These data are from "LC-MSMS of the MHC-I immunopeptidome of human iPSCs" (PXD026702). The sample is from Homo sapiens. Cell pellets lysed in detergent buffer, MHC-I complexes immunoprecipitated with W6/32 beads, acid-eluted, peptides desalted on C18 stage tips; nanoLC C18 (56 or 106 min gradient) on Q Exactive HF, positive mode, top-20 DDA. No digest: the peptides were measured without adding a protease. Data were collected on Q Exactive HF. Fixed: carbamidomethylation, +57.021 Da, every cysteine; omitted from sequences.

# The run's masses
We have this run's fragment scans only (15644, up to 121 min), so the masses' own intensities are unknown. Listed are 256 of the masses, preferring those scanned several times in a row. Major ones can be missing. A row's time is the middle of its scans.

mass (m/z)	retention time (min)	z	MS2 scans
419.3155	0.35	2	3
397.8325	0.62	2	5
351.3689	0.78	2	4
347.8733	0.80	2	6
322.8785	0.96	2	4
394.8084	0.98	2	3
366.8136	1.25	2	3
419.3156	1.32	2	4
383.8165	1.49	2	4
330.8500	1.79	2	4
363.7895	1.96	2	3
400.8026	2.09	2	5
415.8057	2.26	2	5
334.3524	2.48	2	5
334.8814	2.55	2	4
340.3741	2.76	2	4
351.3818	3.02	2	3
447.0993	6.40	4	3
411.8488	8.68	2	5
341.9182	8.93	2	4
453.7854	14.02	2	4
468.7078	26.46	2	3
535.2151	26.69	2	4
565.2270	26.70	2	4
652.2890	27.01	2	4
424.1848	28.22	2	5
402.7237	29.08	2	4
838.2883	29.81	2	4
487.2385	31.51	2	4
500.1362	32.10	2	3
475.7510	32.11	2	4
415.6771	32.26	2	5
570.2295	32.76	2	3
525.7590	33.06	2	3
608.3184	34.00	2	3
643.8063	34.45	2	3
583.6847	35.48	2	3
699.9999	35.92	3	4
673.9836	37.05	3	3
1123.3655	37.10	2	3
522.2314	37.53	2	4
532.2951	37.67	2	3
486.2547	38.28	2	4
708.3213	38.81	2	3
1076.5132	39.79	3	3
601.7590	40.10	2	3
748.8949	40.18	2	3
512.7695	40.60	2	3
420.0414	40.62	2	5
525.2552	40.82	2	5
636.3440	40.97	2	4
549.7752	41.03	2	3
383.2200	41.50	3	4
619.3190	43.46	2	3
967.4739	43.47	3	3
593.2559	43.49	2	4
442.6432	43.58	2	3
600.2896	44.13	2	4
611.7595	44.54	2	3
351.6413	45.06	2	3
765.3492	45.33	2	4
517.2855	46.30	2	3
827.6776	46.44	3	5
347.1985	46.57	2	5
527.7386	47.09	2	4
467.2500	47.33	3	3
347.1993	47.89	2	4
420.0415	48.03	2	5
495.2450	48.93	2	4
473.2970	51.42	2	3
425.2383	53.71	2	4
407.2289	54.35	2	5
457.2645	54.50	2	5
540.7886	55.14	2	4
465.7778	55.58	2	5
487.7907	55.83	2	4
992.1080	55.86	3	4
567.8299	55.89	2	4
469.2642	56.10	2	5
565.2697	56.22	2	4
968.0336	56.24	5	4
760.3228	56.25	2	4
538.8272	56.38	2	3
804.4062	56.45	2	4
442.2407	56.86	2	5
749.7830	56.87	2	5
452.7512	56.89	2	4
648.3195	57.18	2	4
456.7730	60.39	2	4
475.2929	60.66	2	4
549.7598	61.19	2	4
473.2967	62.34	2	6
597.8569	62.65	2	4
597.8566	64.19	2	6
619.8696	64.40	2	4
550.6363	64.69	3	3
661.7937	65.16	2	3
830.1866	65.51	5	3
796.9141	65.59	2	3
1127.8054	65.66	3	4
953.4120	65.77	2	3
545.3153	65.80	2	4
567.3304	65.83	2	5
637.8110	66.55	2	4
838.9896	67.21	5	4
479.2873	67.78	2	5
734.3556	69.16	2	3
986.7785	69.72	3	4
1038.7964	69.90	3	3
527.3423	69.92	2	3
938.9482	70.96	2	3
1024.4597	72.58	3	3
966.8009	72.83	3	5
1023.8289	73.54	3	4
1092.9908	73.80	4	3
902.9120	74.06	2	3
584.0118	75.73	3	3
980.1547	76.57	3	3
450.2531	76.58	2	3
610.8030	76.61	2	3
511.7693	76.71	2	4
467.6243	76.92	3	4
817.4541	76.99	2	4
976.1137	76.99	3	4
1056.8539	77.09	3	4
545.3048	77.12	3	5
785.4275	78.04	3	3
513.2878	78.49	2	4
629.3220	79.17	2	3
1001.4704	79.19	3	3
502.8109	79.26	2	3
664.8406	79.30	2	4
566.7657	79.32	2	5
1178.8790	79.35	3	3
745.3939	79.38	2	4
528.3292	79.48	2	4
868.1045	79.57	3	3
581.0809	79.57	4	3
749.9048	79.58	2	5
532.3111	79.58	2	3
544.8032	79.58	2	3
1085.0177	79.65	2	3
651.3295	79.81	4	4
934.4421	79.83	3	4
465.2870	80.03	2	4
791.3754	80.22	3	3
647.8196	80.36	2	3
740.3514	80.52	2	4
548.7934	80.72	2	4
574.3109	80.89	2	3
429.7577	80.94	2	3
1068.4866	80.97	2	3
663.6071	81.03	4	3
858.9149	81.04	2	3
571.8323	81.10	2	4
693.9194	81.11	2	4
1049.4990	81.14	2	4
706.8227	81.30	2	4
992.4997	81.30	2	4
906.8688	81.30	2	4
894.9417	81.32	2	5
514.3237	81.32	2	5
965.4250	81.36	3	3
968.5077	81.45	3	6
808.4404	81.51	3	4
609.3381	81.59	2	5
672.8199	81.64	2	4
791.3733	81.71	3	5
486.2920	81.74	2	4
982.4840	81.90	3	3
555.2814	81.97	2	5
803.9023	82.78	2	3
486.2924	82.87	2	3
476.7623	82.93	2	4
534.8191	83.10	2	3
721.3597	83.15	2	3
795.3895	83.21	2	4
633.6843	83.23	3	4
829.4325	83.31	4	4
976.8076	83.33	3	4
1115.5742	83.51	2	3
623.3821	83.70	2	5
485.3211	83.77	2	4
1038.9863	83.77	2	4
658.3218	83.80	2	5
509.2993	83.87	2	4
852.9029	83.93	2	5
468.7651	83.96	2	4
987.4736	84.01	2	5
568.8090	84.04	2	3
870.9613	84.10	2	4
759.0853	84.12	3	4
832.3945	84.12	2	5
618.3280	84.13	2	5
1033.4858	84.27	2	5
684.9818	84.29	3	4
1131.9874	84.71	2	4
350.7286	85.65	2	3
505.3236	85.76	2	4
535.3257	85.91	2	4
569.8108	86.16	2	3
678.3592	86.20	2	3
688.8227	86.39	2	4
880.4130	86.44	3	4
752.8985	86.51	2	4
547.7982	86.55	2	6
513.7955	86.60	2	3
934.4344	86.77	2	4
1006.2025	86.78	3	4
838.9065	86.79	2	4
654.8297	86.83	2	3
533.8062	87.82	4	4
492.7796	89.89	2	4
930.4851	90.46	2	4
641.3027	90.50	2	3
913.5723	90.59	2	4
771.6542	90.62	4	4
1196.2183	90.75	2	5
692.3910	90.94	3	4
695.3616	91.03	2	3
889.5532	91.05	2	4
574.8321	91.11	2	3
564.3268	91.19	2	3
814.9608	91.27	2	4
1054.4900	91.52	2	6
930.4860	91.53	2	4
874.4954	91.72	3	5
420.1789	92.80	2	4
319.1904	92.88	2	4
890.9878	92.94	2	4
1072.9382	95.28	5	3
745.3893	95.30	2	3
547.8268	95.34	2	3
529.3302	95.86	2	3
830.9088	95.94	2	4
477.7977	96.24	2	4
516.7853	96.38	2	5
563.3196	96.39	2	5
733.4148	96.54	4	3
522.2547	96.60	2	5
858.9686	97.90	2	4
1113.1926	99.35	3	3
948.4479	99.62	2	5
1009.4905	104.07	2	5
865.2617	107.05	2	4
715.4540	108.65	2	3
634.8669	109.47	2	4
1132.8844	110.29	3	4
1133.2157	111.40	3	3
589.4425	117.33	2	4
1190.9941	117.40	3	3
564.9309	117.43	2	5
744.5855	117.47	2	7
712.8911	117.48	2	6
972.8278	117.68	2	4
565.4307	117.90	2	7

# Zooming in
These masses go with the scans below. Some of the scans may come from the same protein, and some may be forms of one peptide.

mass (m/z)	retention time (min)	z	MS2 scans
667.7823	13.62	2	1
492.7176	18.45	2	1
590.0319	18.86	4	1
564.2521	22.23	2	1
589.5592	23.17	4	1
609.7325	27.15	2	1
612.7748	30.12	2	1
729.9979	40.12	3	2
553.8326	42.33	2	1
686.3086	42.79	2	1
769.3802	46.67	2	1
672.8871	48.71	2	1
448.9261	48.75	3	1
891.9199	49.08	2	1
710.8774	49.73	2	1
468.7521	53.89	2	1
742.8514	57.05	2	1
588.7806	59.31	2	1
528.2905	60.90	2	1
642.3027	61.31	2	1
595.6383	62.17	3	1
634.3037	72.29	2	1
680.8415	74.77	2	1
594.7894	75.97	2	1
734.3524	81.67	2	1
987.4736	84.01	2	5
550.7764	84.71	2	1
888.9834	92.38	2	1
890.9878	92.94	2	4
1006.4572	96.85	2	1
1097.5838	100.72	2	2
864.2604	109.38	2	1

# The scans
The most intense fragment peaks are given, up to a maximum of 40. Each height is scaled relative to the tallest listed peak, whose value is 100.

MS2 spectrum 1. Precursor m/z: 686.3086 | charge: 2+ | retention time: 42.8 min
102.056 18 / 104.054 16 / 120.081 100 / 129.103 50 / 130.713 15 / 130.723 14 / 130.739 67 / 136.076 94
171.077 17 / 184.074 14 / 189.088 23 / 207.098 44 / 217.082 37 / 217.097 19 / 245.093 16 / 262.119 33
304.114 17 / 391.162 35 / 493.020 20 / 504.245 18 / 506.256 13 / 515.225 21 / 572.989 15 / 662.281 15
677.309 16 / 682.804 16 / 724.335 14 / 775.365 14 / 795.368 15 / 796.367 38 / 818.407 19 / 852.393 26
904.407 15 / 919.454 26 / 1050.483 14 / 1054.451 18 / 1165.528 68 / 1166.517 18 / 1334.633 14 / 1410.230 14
Annotated peaks:
* 102.056 = Imm-E
* 104.054 = Imm-M
* 120.081 = Imm-F
* 189.088 = y2-H2O
* 207.098 = y2
* 217.082 = DT internal
* 245.093 = b2-NH3
* 262.119 = b2
* 304.114 = y3-H2O
* 391.162 = b3
* 504.245 = b4
* 677.309 = precursor-H2O++
* 818.407 = b7
* 919.454 = b8
* 1165.528 = b10
Plausible peptides:
* FNELKGETMDTS - 99%

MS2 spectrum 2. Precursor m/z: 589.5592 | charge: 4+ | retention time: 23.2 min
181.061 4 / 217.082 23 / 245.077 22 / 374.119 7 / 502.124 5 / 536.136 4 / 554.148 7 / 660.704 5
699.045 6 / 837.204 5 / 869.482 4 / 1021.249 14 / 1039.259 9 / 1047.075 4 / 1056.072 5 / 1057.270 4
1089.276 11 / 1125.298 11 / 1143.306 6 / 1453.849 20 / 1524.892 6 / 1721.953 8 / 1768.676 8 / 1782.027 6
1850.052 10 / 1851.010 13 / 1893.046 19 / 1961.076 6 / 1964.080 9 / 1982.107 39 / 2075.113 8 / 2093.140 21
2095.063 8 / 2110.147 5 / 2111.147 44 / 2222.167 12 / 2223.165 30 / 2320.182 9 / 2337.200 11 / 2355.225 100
Annotated peaks:
* 217.082 = a2
* 245.077 = b2
* 374.119 = b3
* 1047.075 = y19-H2O++
* 1056.072 = y19++
* 1453.849 = y13
* 1524.892 = y14
* 1782.027 = y16
* 1893.046 = y17-H2O
* 1964.080 = y18-H2O
* 1982.107 = y18
* 2093.140 = y19-H2O
* 2095.063 = b19
* 2111.147 = y19
* 2222.167 = y20-H2O
* 2223.165 = b20
* 2355.225 = precursor
Plausible peptides:
* DEEAEEKAPVKKSIRDTPAKN - 90%

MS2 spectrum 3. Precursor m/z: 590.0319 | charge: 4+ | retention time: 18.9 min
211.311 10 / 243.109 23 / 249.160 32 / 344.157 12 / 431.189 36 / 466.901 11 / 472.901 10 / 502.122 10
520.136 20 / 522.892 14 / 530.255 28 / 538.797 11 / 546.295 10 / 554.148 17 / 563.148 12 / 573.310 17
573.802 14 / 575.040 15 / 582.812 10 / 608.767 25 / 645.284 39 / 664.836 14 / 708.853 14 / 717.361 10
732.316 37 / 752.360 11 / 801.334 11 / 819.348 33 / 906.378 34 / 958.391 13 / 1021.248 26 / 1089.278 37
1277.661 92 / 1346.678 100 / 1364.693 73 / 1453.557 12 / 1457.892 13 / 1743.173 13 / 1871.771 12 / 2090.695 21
Annotated peaks:
* 243.109 = y2
* 249.160 = a2
* 344.157 = y3
* 431.189 = y4
* 530.255 = y5
* 538.797 = b9++
* 573.310 = b10-H2O++
* 573.802 = b10-NH3++
* 645.284 = y6
* 717.361 = b13-H2O++
* 732.316 = y7
* 801.334 = y8-H2O
* 819.348 = y8
* 906.378 = y9
* 1277.661 = b11
* 1346.678 = b12-H2O
* 1364.693 = b12
Plausible peptides:
* YIKRAQTTNSNSSSSSDVSTHS - 99%

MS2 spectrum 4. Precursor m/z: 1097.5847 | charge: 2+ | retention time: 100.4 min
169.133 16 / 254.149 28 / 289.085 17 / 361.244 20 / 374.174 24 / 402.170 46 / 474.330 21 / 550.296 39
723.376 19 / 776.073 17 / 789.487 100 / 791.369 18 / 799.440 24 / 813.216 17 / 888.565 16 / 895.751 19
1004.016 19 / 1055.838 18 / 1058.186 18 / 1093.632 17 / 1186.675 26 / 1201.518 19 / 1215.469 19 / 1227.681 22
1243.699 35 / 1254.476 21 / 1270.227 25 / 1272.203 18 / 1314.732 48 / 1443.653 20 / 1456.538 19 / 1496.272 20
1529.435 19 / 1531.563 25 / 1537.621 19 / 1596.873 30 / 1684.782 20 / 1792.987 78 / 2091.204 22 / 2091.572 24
Annotated peaks:
* 254.149 = PVG internal
* 289.085 = b2
* 361.244 = y3
* 374.174 = a3
* 402.170 = b3
* 474.330 = y4
* 789.487 = y7
* 791.369 = b8-H2O
* 888.565 = y8
* 1186.675 = y11
* 1243.699 = y12
* 1314.732 = y13
* 1596.873 = y17
* 1792.987 = y19
Plausible peptides:
* [Acetyl]-MDLPVGPGAAGPSNVPAFLTKL - 90%

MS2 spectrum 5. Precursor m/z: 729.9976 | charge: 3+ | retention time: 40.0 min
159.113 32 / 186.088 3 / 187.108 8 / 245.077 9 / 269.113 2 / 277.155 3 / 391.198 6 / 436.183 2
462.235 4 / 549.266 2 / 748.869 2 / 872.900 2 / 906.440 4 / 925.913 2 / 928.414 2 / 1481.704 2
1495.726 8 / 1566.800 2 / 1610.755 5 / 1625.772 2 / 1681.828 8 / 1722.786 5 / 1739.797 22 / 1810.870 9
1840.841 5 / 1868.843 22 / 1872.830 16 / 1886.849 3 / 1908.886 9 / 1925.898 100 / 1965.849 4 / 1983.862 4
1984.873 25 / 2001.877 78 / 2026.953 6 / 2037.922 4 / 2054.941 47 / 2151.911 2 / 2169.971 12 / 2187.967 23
Annotated peaks:
* 159.113 = a2
* 187.108 = b2
* 245.077 = y2-H2O
* 928.414 = y14-NH3++
* 1566.800 = b12
* 1681.828 = b13
* 1810.870 = b14
* 1872.830 = y14
* 1908.886 = b15-NH3
* 1925.898 = b15
* 1983.862 = y15-H2O
* 2001.877 = y15
* 2026.953 = a16
* 2037.922 = b16-NH3
* 2054.941 = b16
* 2187.967 = precursor
Plausible peptides:
* SVEEQIKRNRYYDEDED - 90%

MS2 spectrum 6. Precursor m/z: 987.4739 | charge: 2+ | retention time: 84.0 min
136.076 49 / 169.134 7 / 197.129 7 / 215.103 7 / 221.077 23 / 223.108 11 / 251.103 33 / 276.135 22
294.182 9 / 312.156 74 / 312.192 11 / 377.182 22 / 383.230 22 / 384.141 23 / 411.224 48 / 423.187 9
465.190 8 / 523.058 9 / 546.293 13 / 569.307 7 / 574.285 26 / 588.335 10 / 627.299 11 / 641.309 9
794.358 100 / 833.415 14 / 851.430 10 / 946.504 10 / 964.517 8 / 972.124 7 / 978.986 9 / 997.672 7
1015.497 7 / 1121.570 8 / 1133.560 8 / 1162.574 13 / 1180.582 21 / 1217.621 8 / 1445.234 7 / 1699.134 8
Annotated peaks:
* 136.076 = Imm-Y
* 169.134 = PV-CO internal
* 197.129 = PV internal
* 215.103 = VD internal
* 221.077 = y2
* 223.108 = YS-CO internal
* 251.103 = YS internal
* 276.135 = b2
* 294.182 = TPI-H2O internal
* 312.156 = PVD internal
* 312.192 = TPI internal
* 377.182 = b3
* 384.141 = y3
* 411.224 = PVDV internal
* 569.307 = b5-H2O
* 574.285 = PVDVY internal
* 794.358 = y7
* 833.415 = b7-H2O
* 851.430 = b7
* 946.504 = b8-H2O
* 964.517 = b8
* 1162.574 = b10-H2O
* 1180.582 = b10
Plausible peptides:
* FQTPITYLSEPVDVYSD - 90%

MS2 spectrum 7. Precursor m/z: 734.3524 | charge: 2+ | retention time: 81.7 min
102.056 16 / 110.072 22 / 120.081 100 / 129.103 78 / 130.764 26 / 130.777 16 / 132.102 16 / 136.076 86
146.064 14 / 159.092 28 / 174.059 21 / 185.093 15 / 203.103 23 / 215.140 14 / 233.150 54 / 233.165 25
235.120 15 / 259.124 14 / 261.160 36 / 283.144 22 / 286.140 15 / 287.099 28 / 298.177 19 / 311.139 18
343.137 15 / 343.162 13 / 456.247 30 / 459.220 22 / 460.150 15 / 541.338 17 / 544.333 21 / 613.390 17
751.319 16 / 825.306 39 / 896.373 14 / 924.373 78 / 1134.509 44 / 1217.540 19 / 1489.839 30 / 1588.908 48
Annotated peaks:
* 110.072 = Imm-H
* 132.102 = y1
* 146.064 = a1
* 174.059 = b1
* 215.140 = y2-H2O
* 233.150 = y2
* 287.099 = NGD internal
* 460.150 = b4
* 544.333 = y5
* 825.306 = b7
* 896.373 = a8
* 924.373 = b8
* 1134.509 = b10
* 1217.540 = b11-H2O
Plausible peptides:
* [Acetyl]-MNGDMPHVPITTL - 99%

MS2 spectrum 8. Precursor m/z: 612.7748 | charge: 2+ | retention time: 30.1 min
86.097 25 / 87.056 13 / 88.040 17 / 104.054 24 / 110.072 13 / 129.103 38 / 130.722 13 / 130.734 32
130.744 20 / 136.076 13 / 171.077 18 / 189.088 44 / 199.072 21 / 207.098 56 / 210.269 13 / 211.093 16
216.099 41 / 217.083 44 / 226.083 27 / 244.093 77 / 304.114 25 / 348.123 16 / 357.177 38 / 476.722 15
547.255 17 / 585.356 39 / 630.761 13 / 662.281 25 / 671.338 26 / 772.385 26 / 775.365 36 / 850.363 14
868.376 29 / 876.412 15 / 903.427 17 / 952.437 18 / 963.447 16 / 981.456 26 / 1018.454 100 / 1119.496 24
Relative to scan 1, the neutral mass is about 147.07 Da lighter. Recurring here: scan 1's y2. Moved by the same mass: scan 1's b3 to 244.093 (b2 here), b4 to 357.177 (b3 here), b7 to 671.338 (b6 here), b8 to 772.385 (b7 here), b10 to 1018.454 (b9 here).
Annotated peaks:
* 86.097 = Imm-L/I
* 87.056 = a1
* 88.040 = y1-H2O
* 104.054 = Imm-M
* 189.088 = y2-H2O
* 199.072 = DT-H2O internal
* 207.098 = y2
* 216.099 = a2
* 217.083 = DT internal
* 226.083 = b2-H2O
* 244.093 = b2
* 304.114 = y3-H2O
* 348.123 = TMD internal
* 357.177 = b3
* 671.338 = b6
* 772.385 = b7
* 850.363 = y8-H2O
* 868.376 = y8
* 903.427 = b8
* 963.447 = y9-H2O
* 981.456 = y9
* 1018.454 = b9
* 1119.496 = b10
Plausible peptides:
* NELKGETMDTS - 99%

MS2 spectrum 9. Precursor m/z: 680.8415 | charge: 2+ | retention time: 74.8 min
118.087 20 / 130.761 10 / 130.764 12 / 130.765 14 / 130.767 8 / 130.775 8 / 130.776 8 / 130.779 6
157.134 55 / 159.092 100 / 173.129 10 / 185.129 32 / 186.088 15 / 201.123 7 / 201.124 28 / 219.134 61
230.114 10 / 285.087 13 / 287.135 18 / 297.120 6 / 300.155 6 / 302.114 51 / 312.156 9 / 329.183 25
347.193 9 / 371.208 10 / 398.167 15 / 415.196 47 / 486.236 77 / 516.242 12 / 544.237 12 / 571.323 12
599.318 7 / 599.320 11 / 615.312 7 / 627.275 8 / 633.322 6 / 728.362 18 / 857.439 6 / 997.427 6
Annotated peaks:
* 118.087 = y1
* 157.134 = a2
* 159.092 = Imm-W
* 185.129 = b2
* 186.088 = GQ internal
* 201.123 = y2-H2O
* 219.134 = y2
* 230.114 = QT internal
* 287.135 = TGQ internal
* 302.114 = WD internal
* 329.183 = y3-H2O
* 347.193 = y3
* 371.208 = b3
* 415.196 = LWD internal
* 486.236 = b4
* 544.237 = WDIE internal
* 571.323 = a5
* 599.318 = b5
* 615.312 = y6-H2O
* 633.322 = y6
* 728.362 = b6
* 857.439 = y8-H2O
Plausible peptides:
* ALWDIETGQQTV - 99%

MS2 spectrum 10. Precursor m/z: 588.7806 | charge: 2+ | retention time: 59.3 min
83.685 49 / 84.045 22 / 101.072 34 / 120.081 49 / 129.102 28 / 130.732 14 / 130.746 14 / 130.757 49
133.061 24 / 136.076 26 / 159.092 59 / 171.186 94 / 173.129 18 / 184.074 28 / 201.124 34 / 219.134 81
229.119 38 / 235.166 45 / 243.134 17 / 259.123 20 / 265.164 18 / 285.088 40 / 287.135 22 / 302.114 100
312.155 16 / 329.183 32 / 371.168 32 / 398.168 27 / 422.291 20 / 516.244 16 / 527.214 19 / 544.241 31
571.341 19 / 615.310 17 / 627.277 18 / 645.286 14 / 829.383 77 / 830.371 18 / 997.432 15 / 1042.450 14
Relative to scan 9, this peptide measures about 184.12 Da lighter. Recurring here: that scan's y2. Shifted by that mass: scan 9's b4 to 302.114 (b2 here), b6 to 544.241 (b4 here).
Annotated peaks:
* 84.045 = Imm-E-H2O
* 101.072 = Imm-Q
* 159.092 = Imm-W
* 201.124 = y2-H2O
* 219.134 = y2
* 287.135 = TGQ internal
* 302.114 = b2
* 329.183 = y3-H2O
* 516.244 = a4
* 544.241 = b4
* 615.310 = y6-H2O
* 627.277 = b5-H2O
* 645.286 = b5
* 830.371 = b7
* 1042.450 = b9-NH3
Plausible peptides:
* WDIETGQQTV - 99%

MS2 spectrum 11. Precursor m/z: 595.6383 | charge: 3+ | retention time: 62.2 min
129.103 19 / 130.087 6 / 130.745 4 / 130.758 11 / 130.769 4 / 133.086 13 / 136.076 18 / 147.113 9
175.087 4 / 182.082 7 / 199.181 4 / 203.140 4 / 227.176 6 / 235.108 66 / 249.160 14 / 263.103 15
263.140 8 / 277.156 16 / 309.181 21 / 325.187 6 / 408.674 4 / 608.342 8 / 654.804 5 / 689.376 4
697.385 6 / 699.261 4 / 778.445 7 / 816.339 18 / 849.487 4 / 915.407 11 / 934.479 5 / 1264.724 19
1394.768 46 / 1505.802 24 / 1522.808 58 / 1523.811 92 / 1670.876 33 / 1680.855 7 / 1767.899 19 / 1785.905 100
Annotated peaks:
* 129.103 = y1-H2O
* 130.087 = y1-NH3
* 147.113 = y1
* 235.108 = a2
* 263.103 = b2
* 608.342 = y5
* 697.385 = y12++
* 778.445 = y7
* 849.487 = y8
* 1264.724 = y11
* 1522.808 = y13
* 1523.811 = y13 iso1
Plausible peptides:
* DFEEMRKAGIFQSVK - 99%

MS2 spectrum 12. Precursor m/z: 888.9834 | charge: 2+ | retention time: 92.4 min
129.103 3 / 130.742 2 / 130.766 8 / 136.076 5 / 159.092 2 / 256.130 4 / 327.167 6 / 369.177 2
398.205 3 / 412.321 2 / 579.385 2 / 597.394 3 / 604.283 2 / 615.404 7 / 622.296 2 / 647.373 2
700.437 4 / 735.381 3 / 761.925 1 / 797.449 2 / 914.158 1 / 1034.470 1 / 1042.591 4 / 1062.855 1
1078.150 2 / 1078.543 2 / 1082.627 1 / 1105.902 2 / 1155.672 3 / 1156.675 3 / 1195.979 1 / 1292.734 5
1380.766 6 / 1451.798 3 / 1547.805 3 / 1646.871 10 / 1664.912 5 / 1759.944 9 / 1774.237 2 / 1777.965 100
Annotated peaks:
* 256.130 = b3
* 327.167 = b4
* 398.205 = b5
* 604.283 = b7-H2O
* 622.296 = b7
* 700.437 = y6
* 735.381 = b8
* 797.449 = y7-H2O
* 1042.591 = y9
* 1155.672 = y10
* 1156.675 = y10 iso1
* 1292.734 = y11
Plausible peptides:
* [Acetyl]-AAAAASHLNLDALREVL - 90%

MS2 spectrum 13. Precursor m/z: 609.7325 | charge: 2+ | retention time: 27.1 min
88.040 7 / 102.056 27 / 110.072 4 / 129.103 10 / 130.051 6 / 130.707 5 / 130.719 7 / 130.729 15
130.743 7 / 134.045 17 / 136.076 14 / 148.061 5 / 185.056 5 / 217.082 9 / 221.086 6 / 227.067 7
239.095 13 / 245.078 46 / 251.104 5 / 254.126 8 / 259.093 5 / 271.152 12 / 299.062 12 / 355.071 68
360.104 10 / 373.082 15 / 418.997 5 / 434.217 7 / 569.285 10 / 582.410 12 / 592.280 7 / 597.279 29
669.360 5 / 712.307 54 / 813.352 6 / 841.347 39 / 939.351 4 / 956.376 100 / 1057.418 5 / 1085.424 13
Against scan 5, the neutral mass is about 969.52 Da lighter. Moved by the same mass: that scan's b12 to 597.279 (b4 here), b13 to 712.307 (b5 here), b14 to 841.347 (b6 here), b15 to 956.376 (b7 here), b16 to 1085.424 (b8 here).
Annotated peaks:
* 88.040 = Imm-D
* 102.056 = Imm-E
* 134.045 = y1
* 136.076 = Imm-Y
* 245.078 = y2-H2O
* 254.126 = b2-NH3
* 271.152 = b2
* 360.104 = y3-H2O
* 434.217 = b3
* 569.285 = a4
* 597.279 = b4
* 712.307 = b5
* 813.352 = a6
* 841.347 = b6
* 939.351 = b7-NH3
* 956.376 = b7
* 1057.418 = a8
* 1085.424 = b8
Plausible peptides:
* NRYYDEDED - 99%

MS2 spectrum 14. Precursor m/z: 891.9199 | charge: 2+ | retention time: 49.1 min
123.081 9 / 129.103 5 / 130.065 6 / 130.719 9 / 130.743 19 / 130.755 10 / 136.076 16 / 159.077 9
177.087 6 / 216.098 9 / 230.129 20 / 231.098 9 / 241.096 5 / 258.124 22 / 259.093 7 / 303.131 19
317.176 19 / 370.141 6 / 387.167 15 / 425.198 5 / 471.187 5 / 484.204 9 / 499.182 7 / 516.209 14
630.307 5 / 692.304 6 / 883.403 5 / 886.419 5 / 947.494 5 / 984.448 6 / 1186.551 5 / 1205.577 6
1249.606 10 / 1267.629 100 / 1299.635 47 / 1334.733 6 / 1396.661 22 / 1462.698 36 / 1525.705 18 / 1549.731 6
Annotated peaks:
* 136.076 = Imm-Y
* 159.077 = y2-H2O
* 177.087 = y2
* 216.098 = y3-H2O
* 230.129 = a2
* 231.098 = EE-CO internal
* 258.124 = b2
* 259.093 = EE internal
* 303.131 = y4-H2O
* 387.167 = b3
* 484.204 = y5
* 516.209 = b4
* 883.403 = precursor-NH3++
* 984.448 = b8
* 1186.551 = b10
* 1267.629 = y12
* 1299.635 = b11
* 1396.661 = y13
* 1462.698 = b12
* 1525.705 = y14
* 1549.731 = b13
Plausible peptides:
* WAEEPTNRTTLYSGTG - 99%

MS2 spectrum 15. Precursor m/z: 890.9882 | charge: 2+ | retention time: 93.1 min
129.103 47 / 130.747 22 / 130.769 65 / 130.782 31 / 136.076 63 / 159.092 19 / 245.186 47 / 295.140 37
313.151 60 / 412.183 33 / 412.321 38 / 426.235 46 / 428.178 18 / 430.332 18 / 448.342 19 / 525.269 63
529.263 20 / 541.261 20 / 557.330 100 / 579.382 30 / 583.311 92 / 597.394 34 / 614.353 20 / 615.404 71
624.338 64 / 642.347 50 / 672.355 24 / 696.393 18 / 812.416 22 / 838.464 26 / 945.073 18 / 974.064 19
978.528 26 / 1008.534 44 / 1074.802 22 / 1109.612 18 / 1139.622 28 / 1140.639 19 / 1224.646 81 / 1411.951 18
Annotated peaks:
* 245.186 = y2
* 295.140 = PSQ-H2O internal
* 313.151 = PSQ internal
* 426.235 = PSQL internal
* 428.178 = DPSQ internal
* 529.263 = b6
* 557.330 = y5
* 583.311 = PVSALD internal
* 614.353 = a7
* 624.338 = b7-H2O
* 642.347 = b7
* 672.355 = y6
* 838.464 = b9
* 978.528 = b11-H2O
* 1109.612 = b12
* 1139.622 = y11
* 1224.646 = b13
Plausible peptides:
* VSVGADLPVSALDPSQLL - 90%

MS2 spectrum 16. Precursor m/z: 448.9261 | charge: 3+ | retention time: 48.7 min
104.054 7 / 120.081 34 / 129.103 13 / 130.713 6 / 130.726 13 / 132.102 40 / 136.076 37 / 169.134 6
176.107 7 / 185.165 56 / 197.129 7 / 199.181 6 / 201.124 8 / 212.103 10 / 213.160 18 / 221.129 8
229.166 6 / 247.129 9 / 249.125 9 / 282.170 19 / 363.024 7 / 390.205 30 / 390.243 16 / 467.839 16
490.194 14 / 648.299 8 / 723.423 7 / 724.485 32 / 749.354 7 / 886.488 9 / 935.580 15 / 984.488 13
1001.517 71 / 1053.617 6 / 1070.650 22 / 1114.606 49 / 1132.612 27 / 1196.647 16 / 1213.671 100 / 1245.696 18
Annotated peaks:
* 132.102 = y1
* 136.076 = Imm-Y
* 185.165 = a2
* 212.103 = NP internal
* 213.160 = b2
* 247.129 = y2
* 490.194 = PNYD internal
* 724.485 = b6
* 935.580 = b8
* 1001.517 = y8-H2O
* 1114.606 = y9-H2O
* 1132.612 = y9
* 1196.647 = b10-NH3
* 1213.671 = b10
* 1245.696 = y10
Plausible peptides:
* VILRKNPNYDL - 99%

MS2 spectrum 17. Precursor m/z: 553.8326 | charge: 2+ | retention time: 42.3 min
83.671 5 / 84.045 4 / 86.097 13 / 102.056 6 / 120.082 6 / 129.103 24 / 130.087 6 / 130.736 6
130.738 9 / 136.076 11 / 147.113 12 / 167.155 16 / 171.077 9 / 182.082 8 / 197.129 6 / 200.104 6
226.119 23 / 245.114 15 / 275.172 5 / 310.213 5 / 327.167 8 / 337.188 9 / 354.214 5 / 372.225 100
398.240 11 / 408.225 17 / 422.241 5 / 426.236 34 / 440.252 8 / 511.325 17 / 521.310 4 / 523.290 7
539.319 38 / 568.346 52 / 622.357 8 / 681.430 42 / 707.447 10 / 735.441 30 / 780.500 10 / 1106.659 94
Annotated peaks:
* 84.045 = a1
* 86.097 = Imm-L/I
* 129.103 = y1-H2O
* 130.087 = y1-NH3
* 147.113 = y1
* 171.077 = a2
* 197.129 = PV internal
* 226.119 = PQ internal
* 275.172 = y2
* 310.213 = VLP internal
* 327.167 = b3
* 354.214 = y3-H2O
* 372.225 = y3
* 398.240 = a4
* 408.225 = b4-H2O
* 422.241 = PVPQ internal
* 426.236 = b4
* 511.325 = a5
* 521.310 = b5-H2O
* 539.319 = b5
* 568.346 = y5
* 681.430 = y6
* 707.447 = a7
* 735.441 = b7
* 780.500 = y7
* 1106.659 = precursor
Plausible peptides:
* [Gln->pyro-Glu]-QSKVLPVPQK - 99%

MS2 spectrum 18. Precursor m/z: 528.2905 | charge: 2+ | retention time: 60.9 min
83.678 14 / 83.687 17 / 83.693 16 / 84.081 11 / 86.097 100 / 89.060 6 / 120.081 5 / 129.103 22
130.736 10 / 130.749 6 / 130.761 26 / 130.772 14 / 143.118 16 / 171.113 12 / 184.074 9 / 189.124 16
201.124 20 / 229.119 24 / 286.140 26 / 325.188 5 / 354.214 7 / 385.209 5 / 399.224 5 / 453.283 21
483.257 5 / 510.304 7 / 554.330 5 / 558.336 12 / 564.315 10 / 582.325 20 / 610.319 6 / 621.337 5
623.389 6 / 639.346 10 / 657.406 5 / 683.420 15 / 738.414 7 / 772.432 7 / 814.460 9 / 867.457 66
Annotated peaks: none made
Plausible peptides: no confident match

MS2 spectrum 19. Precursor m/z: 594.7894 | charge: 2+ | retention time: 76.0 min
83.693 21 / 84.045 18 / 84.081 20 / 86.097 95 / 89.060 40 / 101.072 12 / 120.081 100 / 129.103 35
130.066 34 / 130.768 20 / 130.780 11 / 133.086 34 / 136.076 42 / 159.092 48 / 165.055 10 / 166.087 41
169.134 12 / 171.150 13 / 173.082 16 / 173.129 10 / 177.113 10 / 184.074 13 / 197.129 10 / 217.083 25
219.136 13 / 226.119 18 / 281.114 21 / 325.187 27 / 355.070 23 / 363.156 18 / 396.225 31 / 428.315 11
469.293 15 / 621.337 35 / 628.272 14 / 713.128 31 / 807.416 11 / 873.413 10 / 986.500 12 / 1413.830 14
Annotated peaks:
* 84.045 = Imm-Q-NH3
* 101.072 = Imm-Q
* 120.081 = Imm-F
* 159.092 = Imm-W
* 166.087 = y1
* 169.134 = a2
* 197.129 = b2
* 281.114 = y2
* 325.187 = b3
* 396.225 = b4
* 621.337 = b6
* 628.272 = PQWTD internal
* 807.416 = b7
Plausible peptides:
* PVQAPQWTDF - 99%

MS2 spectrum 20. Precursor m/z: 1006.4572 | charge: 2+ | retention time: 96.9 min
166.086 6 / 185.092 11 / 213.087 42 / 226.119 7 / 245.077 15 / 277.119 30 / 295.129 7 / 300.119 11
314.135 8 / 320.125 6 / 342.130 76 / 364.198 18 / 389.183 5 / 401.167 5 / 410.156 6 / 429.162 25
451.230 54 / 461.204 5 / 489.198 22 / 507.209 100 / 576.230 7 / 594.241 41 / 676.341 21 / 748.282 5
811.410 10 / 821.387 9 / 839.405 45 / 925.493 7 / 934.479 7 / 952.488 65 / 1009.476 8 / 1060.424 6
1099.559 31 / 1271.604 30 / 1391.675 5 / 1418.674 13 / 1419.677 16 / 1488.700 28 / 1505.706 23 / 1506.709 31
Annotated peaks:
* 166.086 = y1
* 185.092 = SP internal
* 213.087 = PD internal
* 226.119 = PQ internal
* 245.077 = DE internal
* 277.119 = y2-H2O
* 295.129 = y2
* 300.119 = SPD internal
* 320.125 = FGD internal
* 342.130 = PDE internal
* 364.198 = b3
* 389.183 = PQY internal
* 410.156 = y3
* 429.162 = SPDE internal
* 451.230 = b4
* 489.198 = y4-H2O
* 507.209 = y4
* 576.230 = y5-H2O
* 594.241 = y5
* 676.341 = b6
* 811.410 = a7
* 821.387 = b7-H2O
* 839.405 = b7
* 934.479 = b8-H2O
* 952.488 = b8
* 1060.424 = y9
* 1099.559 = b9
* 1271.604 = b11
* 1418.674 = b12
* 1419.677 = b12 iso1
* 1505.706 = b13
* 1506.709 = b13 iso1
Plausible peptides:
* [Acetyl]-ALHSPQYIFGDFSPDEF - 99%

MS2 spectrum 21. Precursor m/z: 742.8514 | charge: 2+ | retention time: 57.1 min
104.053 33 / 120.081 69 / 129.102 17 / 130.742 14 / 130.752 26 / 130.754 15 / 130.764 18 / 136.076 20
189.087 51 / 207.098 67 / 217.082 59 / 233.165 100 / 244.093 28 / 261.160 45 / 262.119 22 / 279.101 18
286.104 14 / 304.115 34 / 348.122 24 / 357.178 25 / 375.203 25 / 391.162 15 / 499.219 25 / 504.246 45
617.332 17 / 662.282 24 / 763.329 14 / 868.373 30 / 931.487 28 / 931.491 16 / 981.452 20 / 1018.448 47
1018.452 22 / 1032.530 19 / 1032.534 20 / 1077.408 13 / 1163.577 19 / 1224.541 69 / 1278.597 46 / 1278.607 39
Relative to scan 1, the neutral mass is about 113.09 Da heavier. Shared peaks include that scan's y2. Moved by the same mass: scan 1's b2 to 375.203 (b3 here), b3 to 504.246 (b4 here), b4 to 617.332 (b5 here), b7 to 931.487 (b8 here), b8 to 1032.534 (b9 here).
Annotated peaks:
* 104.053 = Imm-M
* 120.081 = Imm-F
* 189.087 = y2-H2O
* 207.098 = y2
* 217.082 = DT internal
* 233.165 = a2
* 244.093 = NE internal
* 261.160 = b2
* 262.119 = FN internal
* 304.115 = y3-H2O
* 348.122 = TMD internal
* 357.178 = NEL internal
* 375.203 = b3
* 391.162 = FNE internal
* 504.246 = b4
* 617.332 = b5
* 868.373 = y8
* 931.487 = b8
* 981.452 = y9
* 1032.534 = b9
* 1163.577 = b10
* 1224.541 = y11
* 1278.607 = b11
Plausible peptides:
* LFNELKGETMDTS - 99%

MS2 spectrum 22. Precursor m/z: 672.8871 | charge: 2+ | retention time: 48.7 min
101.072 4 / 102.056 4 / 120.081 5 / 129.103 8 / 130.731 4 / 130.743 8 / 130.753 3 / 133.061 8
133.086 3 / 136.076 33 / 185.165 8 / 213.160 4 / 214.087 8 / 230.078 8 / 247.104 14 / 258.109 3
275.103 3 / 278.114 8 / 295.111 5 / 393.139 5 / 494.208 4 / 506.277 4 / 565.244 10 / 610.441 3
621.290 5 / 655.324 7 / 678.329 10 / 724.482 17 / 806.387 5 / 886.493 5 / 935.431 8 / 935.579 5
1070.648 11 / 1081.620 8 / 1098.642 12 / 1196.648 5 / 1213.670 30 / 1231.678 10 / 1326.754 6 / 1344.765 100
The same neutral mass as scan 16, at another charge and at about the same time. Recurring here: scan 16's b2, b6, b8 and b10.
Annotated peaks:
* 136.076 = Imm-Y
* 185.165 = a2
* 213.160 = b2
* 393.139 = NYD internal
* 610.441 = b5
* 621.290 = y5
* 724.482 = b6
* 935.579 = b8
* 1070.648 = a9
* 1081.620 = b9-NH3
* 1098.642 = b9
* 1196.648 = b10-NH3
* 1213.670 = b10
* 1344.765 = precursor
Plausible peptides:
* VILRKNPNYDL - 99%

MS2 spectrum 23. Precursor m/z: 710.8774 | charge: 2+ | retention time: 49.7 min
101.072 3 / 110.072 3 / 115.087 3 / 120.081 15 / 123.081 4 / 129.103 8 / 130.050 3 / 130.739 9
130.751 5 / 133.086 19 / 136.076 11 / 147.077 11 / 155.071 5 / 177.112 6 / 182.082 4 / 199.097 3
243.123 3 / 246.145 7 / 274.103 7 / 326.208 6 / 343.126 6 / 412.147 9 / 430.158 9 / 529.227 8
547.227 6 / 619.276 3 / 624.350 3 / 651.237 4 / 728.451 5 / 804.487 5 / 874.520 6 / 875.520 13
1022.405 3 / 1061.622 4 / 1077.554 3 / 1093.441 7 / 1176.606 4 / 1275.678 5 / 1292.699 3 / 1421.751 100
Annotated peaks:
* 101.072 = Imm-Q
* 130.050 = b1
* 147.077 = y1
* 246.145 = y2
* 274.103 = b3
* 343.126 = b4-H2O
* 430.158 = b5-H2O
* 529.227 = b6-H2O
* 874.520 = y8
Plausible peptides:
* [Acetyl]-SGSSSVAAMKKVVQ - 90%

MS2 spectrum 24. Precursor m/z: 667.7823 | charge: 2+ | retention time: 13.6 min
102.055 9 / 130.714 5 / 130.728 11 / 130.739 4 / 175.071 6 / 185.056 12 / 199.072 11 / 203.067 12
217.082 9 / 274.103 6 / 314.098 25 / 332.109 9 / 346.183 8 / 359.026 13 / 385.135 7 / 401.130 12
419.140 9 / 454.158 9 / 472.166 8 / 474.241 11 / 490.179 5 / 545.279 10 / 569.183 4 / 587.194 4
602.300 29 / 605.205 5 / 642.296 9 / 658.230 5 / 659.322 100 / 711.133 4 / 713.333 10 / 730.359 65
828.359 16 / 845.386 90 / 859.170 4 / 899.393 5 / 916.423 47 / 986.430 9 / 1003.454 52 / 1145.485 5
Annotated peaks:
* 102.055 = Imm-E
* 175.071 = a2
* 185.056 = b2-H2O
* 199.072 = SE-H2O internal
* 203.067 = b2
* 217.082 = SE internal
* 274.103 = SAD internal
* 314.098 = b3-H2O
* 332.109 = b3
* 346.183 = y3
* 401.130 = b4-H2O
* 419.140 = b4
* 472.166 = b5-H2O
* 474.241 = y4
* 490.179 = b5
* 545.279 = y5
* 587.194 = b6-H2O
* 602.300 = y6
* 605.205 = b6
* 642.296 = y7-NH3
* 658.230 = b7-H2O
* 659.322 = y7
* 713.333 = y8-NH3
* 730.359 = y8
* 828.359 = y9-NH3
* 845.386 = y9
* 899.393 = y10-NH3
* 916.423 = y10
* 986.430 = y11-NH3
* 1003.454 = y11
* 1145.485 = b12
Plausible peptides:
* DSESADAGGAQRGN - 99%

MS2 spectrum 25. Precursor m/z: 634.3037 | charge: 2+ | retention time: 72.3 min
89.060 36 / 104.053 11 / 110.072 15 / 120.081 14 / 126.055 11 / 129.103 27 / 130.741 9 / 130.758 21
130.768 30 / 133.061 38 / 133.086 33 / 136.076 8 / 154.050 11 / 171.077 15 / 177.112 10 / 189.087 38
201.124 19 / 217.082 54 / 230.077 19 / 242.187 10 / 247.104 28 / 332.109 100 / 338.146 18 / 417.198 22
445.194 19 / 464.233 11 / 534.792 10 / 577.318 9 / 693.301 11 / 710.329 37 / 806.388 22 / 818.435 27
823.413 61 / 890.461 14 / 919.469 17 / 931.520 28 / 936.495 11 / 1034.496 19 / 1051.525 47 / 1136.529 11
Annotated peaks:
* 104.053 = Imm-M
* 120.081 = Imm-F
* 133.061 = y1
* 189.087 = a2
* 217.082 = b2
* 230.077 = y2-NH3
* 242.187 = LK internal
* 247.104 = y2
* 332.109 = b3
* 417.198 = a4
* 445.194 = b4
* 464.233 = KGFM internal
* 693.301 = y6-NH3
* 710.329 = y6
* 806.388 = y7-NH3
* 823.413 = y7
* 890.461 = b8
* 919.469 = y8-NH3
* 936.495 = y8
* 1034.496 = y9-NH3
* 1051.525 = y9
Plausible peptides:
* SEDILKGFMNN - 99%

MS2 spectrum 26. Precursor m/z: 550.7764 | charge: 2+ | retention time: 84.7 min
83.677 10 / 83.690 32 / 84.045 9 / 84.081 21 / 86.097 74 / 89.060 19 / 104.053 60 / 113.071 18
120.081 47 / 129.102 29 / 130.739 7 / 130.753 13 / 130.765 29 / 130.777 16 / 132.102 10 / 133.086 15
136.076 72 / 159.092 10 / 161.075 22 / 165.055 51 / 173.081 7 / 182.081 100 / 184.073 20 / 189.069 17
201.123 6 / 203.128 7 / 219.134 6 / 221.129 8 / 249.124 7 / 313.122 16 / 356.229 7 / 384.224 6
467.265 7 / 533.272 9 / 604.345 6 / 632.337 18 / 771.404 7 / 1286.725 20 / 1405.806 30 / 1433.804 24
Annotated peaks:
* 86.097 = Imm-L/I
* 104.053 = Imm-M
* 120.081 = Imm-F
* 136.076 = Imm-Y
* 161.075 = GM-CO internal
* 182.081 = y1
* 189.069 = GM internal
* 221.129 = a2
* 249.124 = b2
* 313.122 = y2
* 384.224 = LGNV internal
* 533.272 = b5
* 604.345 = a6
* 632.337 = b6
* 771.404 = b8-NH3
Plausible peptides:
* FTLGNVVGMY - 99%

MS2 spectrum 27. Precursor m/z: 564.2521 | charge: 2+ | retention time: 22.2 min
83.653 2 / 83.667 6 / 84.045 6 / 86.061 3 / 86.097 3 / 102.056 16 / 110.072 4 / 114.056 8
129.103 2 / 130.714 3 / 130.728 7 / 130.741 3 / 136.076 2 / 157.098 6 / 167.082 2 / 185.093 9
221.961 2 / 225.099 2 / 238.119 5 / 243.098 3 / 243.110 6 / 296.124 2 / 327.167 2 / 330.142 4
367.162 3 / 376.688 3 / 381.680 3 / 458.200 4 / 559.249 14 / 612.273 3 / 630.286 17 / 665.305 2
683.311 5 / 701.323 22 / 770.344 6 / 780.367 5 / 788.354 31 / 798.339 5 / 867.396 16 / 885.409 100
Annotated peaks:
* 84.045 = Imm-E-H2O
* 86.061 = a1
* 102.056 = Imm-E
* 110.072 = Imm-H
* 114.056 = b1
* 157.098 = PS-CO internal
* 167.082 = PS-H2O internal
* 185.093 = PS internal
* 225.099 = y2-H2O
* 243.098 = b2
* 243.110 = y2
* 327.167 = PSAA internal
* 330.142 = y3
* 458.200 = y4
* 559.249 = y5
* 612.273 = y6-H2O
* 630.286 = y6
* 683.311 = y7-H2O
* 701.323 = y7
* 770.344 = y8-H2O
* 788.354 = y8
* 867.396 = b9-H2O
Plausible peptides:
* [Acetyl]-AEPSAATQSHS - 99%

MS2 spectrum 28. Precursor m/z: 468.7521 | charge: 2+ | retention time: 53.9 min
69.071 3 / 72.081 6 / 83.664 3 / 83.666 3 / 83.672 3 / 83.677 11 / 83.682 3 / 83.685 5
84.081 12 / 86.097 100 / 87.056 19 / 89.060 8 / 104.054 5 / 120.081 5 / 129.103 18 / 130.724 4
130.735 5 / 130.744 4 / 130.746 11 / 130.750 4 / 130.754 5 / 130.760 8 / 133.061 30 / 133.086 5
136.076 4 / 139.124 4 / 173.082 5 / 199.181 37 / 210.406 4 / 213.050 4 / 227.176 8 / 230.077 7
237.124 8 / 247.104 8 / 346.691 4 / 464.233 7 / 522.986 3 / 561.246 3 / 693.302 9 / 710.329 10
Against scan 25, the neutral mass is about 331.10 Da lighter. Recurring here: that scan's y1, y2 and y6.
Annotated peaks:
* 84.081 = Imm-K-NH3
* 86.097 = Imm-L/I
* 87.056 = Imm-N
* 104.054 = Imm-M
* 120.081 = Imm-F
* 133.061 = y1
* 199.181 = a2
* 227.176 = b2
* 230.077 = y2-NH3
* 247.104 = y2
* 464.233 = KGFM internal
* 693.302 = y6-NH3
* 710.329 = y6
Plausible peptides:
* ILKGFMNN - 90%

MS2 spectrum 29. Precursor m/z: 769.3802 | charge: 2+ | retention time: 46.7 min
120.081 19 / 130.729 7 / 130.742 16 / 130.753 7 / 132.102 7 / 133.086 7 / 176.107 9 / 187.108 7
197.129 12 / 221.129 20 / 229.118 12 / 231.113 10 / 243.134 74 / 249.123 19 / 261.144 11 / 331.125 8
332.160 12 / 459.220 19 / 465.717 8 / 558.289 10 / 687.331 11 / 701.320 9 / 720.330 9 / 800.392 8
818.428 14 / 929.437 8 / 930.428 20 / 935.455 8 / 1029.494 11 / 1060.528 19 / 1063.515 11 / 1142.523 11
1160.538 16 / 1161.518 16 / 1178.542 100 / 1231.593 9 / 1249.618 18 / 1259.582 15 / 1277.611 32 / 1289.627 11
Annotated peaks:
* 120.081 = Imm-F
* 132.102 = y1
* 221.129 = a2
* 229.118 = VE internal
* 231.113 = b2-H2O
* 243.134 = y2-H2O
* 249.123 = b2
* 261.144 = y2
* 331.125 = SQD internal
* 332.160 = b3-H2O
* 459.220 = KSQD internal
* 687.331 = y12-NH3++
* 720.330 = b6
* 818.428 = y7
* 935.455 = b8
* 1060.528 = y9
* 1063.515 = b9
* 1160.538 = b10-H2O
* 1161.518 = b10-NH3
* 1178.542 = b10
* 1249.618 = a11
* 1277.611 = b11
* 1289.627 = y11
Plausible peptides:
* FTTQNQKSQDVEL - 99%

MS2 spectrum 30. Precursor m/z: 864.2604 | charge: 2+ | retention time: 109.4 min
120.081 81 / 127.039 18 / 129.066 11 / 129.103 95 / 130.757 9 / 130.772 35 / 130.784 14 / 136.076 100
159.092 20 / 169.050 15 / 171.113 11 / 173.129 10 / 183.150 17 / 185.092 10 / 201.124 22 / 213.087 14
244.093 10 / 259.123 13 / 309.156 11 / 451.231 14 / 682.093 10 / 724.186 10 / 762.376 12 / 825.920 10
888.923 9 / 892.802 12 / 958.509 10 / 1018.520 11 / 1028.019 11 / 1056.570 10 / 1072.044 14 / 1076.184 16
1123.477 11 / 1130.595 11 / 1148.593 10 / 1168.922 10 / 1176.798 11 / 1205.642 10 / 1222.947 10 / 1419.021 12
Annotated peaks: none made
Plausible peptides: unidentified

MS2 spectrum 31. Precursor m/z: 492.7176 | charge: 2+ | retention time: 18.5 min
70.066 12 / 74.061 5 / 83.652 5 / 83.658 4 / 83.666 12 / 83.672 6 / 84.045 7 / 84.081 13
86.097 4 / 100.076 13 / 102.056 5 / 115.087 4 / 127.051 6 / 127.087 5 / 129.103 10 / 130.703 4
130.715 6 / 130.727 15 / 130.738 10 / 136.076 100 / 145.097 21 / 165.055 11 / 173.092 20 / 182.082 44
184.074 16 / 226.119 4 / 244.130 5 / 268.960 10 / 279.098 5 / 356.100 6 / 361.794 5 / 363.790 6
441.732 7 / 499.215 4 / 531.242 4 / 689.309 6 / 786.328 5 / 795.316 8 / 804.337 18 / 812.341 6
Annotated peaks:
* 74.061 = Imm-T
* 84.081 = Imm-K-NH3
* 136.076 = Imm-Y
* 145.097 = a2
* 173.092 = b2
* 182.082 = y1
* 244.130 = DK internal
* 279.098 = y2-NH3
* 531.242 = b5
* 689.309 = b7
* 786.328 = b8-NH3
* 795.316 = y7-NH3
* 812.341 = y7
Plausible peptides:
* ATDKDTGNY - 99%

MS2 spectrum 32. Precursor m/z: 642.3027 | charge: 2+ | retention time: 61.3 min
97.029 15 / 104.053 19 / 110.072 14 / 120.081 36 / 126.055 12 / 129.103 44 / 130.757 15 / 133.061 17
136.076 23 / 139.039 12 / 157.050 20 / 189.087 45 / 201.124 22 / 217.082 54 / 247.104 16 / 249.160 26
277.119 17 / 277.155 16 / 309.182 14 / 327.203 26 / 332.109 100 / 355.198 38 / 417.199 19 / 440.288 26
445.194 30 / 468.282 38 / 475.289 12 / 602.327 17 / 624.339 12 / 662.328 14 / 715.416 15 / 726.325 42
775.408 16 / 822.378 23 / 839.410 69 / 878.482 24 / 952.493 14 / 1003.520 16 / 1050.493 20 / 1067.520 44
Against scan 25, this peptide measures about 16.00 Da heavier. Shared peaks include scan 25's b2, b3, b4, y1 and y2. Moved by the same mass: scan 25's y6 to 726.325, y7 to 839.410, y8 to 952.493, y9 to 1067.520.
Annotated peaks:
* 104.053 = Imm-M
* 120.081 = Imm-F
* 133.061 = y1
* 189.087 = a2
* 217.082 = b2
* 247.104 = y2
* 332.109 = b3
* 417.199 = a4
* 445.194 = b4
* 662.328 = y6-CH4SO
* 726.325 = y6
* 775.408 = y7-CH4SO
* 822.378 = y7-NH3
* 839.410 = y7
* 952.493 = y8
* 1003.520 = y9-CH4SO
* 1050.493 = y9-NH3
* 1067.520 = y9
Plausible peptides:
* SEDILKGFM[Oxidation]NN - 99%

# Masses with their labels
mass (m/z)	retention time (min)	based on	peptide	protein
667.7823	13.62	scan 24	DSESADAGGAQRGN	SNX9
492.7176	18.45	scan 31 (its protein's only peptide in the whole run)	ATDKDTGNY	PCDH15 (rests on one peptide)
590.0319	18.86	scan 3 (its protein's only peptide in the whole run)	YIKRAQTTNSNSSSSSDVSTHS	CLASP1 (rests on one peptide)
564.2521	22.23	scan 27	[Acetyl]-AEPSAATQSHS	RTN3
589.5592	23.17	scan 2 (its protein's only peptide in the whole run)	DEEAEEKAPVKKSIRDTPAKN	NPM1 (rests on one peptide)
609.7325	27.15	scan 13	NRYYDEDED	LIMA1
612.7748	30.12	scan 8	NELKGETMDTS	RUVBL2
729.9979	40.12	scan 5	SVEEQIKRNRYYDEDED	LIMA1
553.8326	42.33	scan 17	[Gln->pyro-Glu]-QSKVLPVPQK	CSN2 of Bos taurus, a contaminant
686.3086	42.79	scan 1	FNELKGETMDTS	RUVBL2
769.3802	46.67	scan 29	FTTQNQKSQDVEL	LIMA1
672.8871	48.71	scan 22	VILRKNPNYDL	PSMD2
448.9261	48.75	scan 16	VILRKNPNYDL	PSMD2
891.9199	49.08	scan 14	WAEEPTNRTTLYSGTG	PHACTR2
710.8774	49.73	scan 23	[Acetyl]-SGSSSVAAMKKVVQ	GNG5
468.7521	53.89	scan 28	ILKGFMNN	NRBF2
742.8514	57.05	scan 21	LFNELKGETMDTS	RUVBL2
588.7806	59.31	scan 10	WDIETGQQTV	GNB2
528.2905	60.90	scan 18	unknown	-
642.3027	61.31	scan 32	SEDILKGFM[Oxidation]NN	NRBF2
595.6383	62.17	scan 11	DFEEMRKAGIFQSVK	COX6C
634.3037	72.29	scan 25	SEDILKGFMNN	NRBF2
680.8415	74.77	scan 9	ALWDIETGQQTV	GNB2
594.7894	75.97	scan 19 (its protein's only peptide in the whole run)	PVQAPQWTDF	RC3H1 (rests on one peptide)
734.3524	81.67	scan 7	[Acetyl]-MNGDMPHVPITTL	NIPBL
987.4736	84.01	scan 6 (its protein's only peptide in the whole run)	FQTPITYLSEPVDVYSD	ELOF1 (rests on one peptide)
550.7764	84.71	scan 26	FTLGNVVGMY	STMP1
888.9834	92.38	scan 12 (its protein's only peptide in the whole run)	[Acetyl]-AAAAASHLNLDALREVL	TRIM32 (rests on one peptide)
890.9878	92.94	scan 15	VSVGADLPVSALDPSQLL	PHACTR2
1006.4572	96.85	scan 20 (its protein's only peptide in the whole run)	[Acetyl]-ALHSPQYIFGDFSPDEF	USP10 (rests on one peptide)
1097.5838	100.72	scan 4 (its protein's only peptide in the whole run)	[Acetyl]-MDLPVGPGAAGPSNVPAFLTKL	HSF1 (rests on one peptide)
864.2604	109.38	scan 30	unknown	-

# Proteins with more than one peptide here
- Scans 1, 8 and 21: 3 peptides of RuvB-like 2 (RUVBL2, Q9Y230). These scans cover residues 451-463 of its 463 residues.
- Scans 5, 13 and 29: 3 peptides of LIM domain and actin-binding protein 1 (LIMA1, Q9UHB6). These scans cover residues 719-731 and 741-757 of its 759 residues.
- Scans 9 and 10: 2 peptides of Guanine nucleotide-binding protein G(I)/G(S)/G(T) subunit beta-2 (GNB2, P62879). These scans cover residues 167-178 of its 340 residues.
- Scans 14 and 15: 2 peptides of Phosphatase and actin regulator 2 (PHACTR2, O75167). These scans cover residues 357-390 of its 634 residues.
- Scans 25, 28 and 32: 2 peptides of Nuclear receptor-binding factor 2 (NRBF2, Q96F24). These scans cover residues 277-287 of its 287 residues.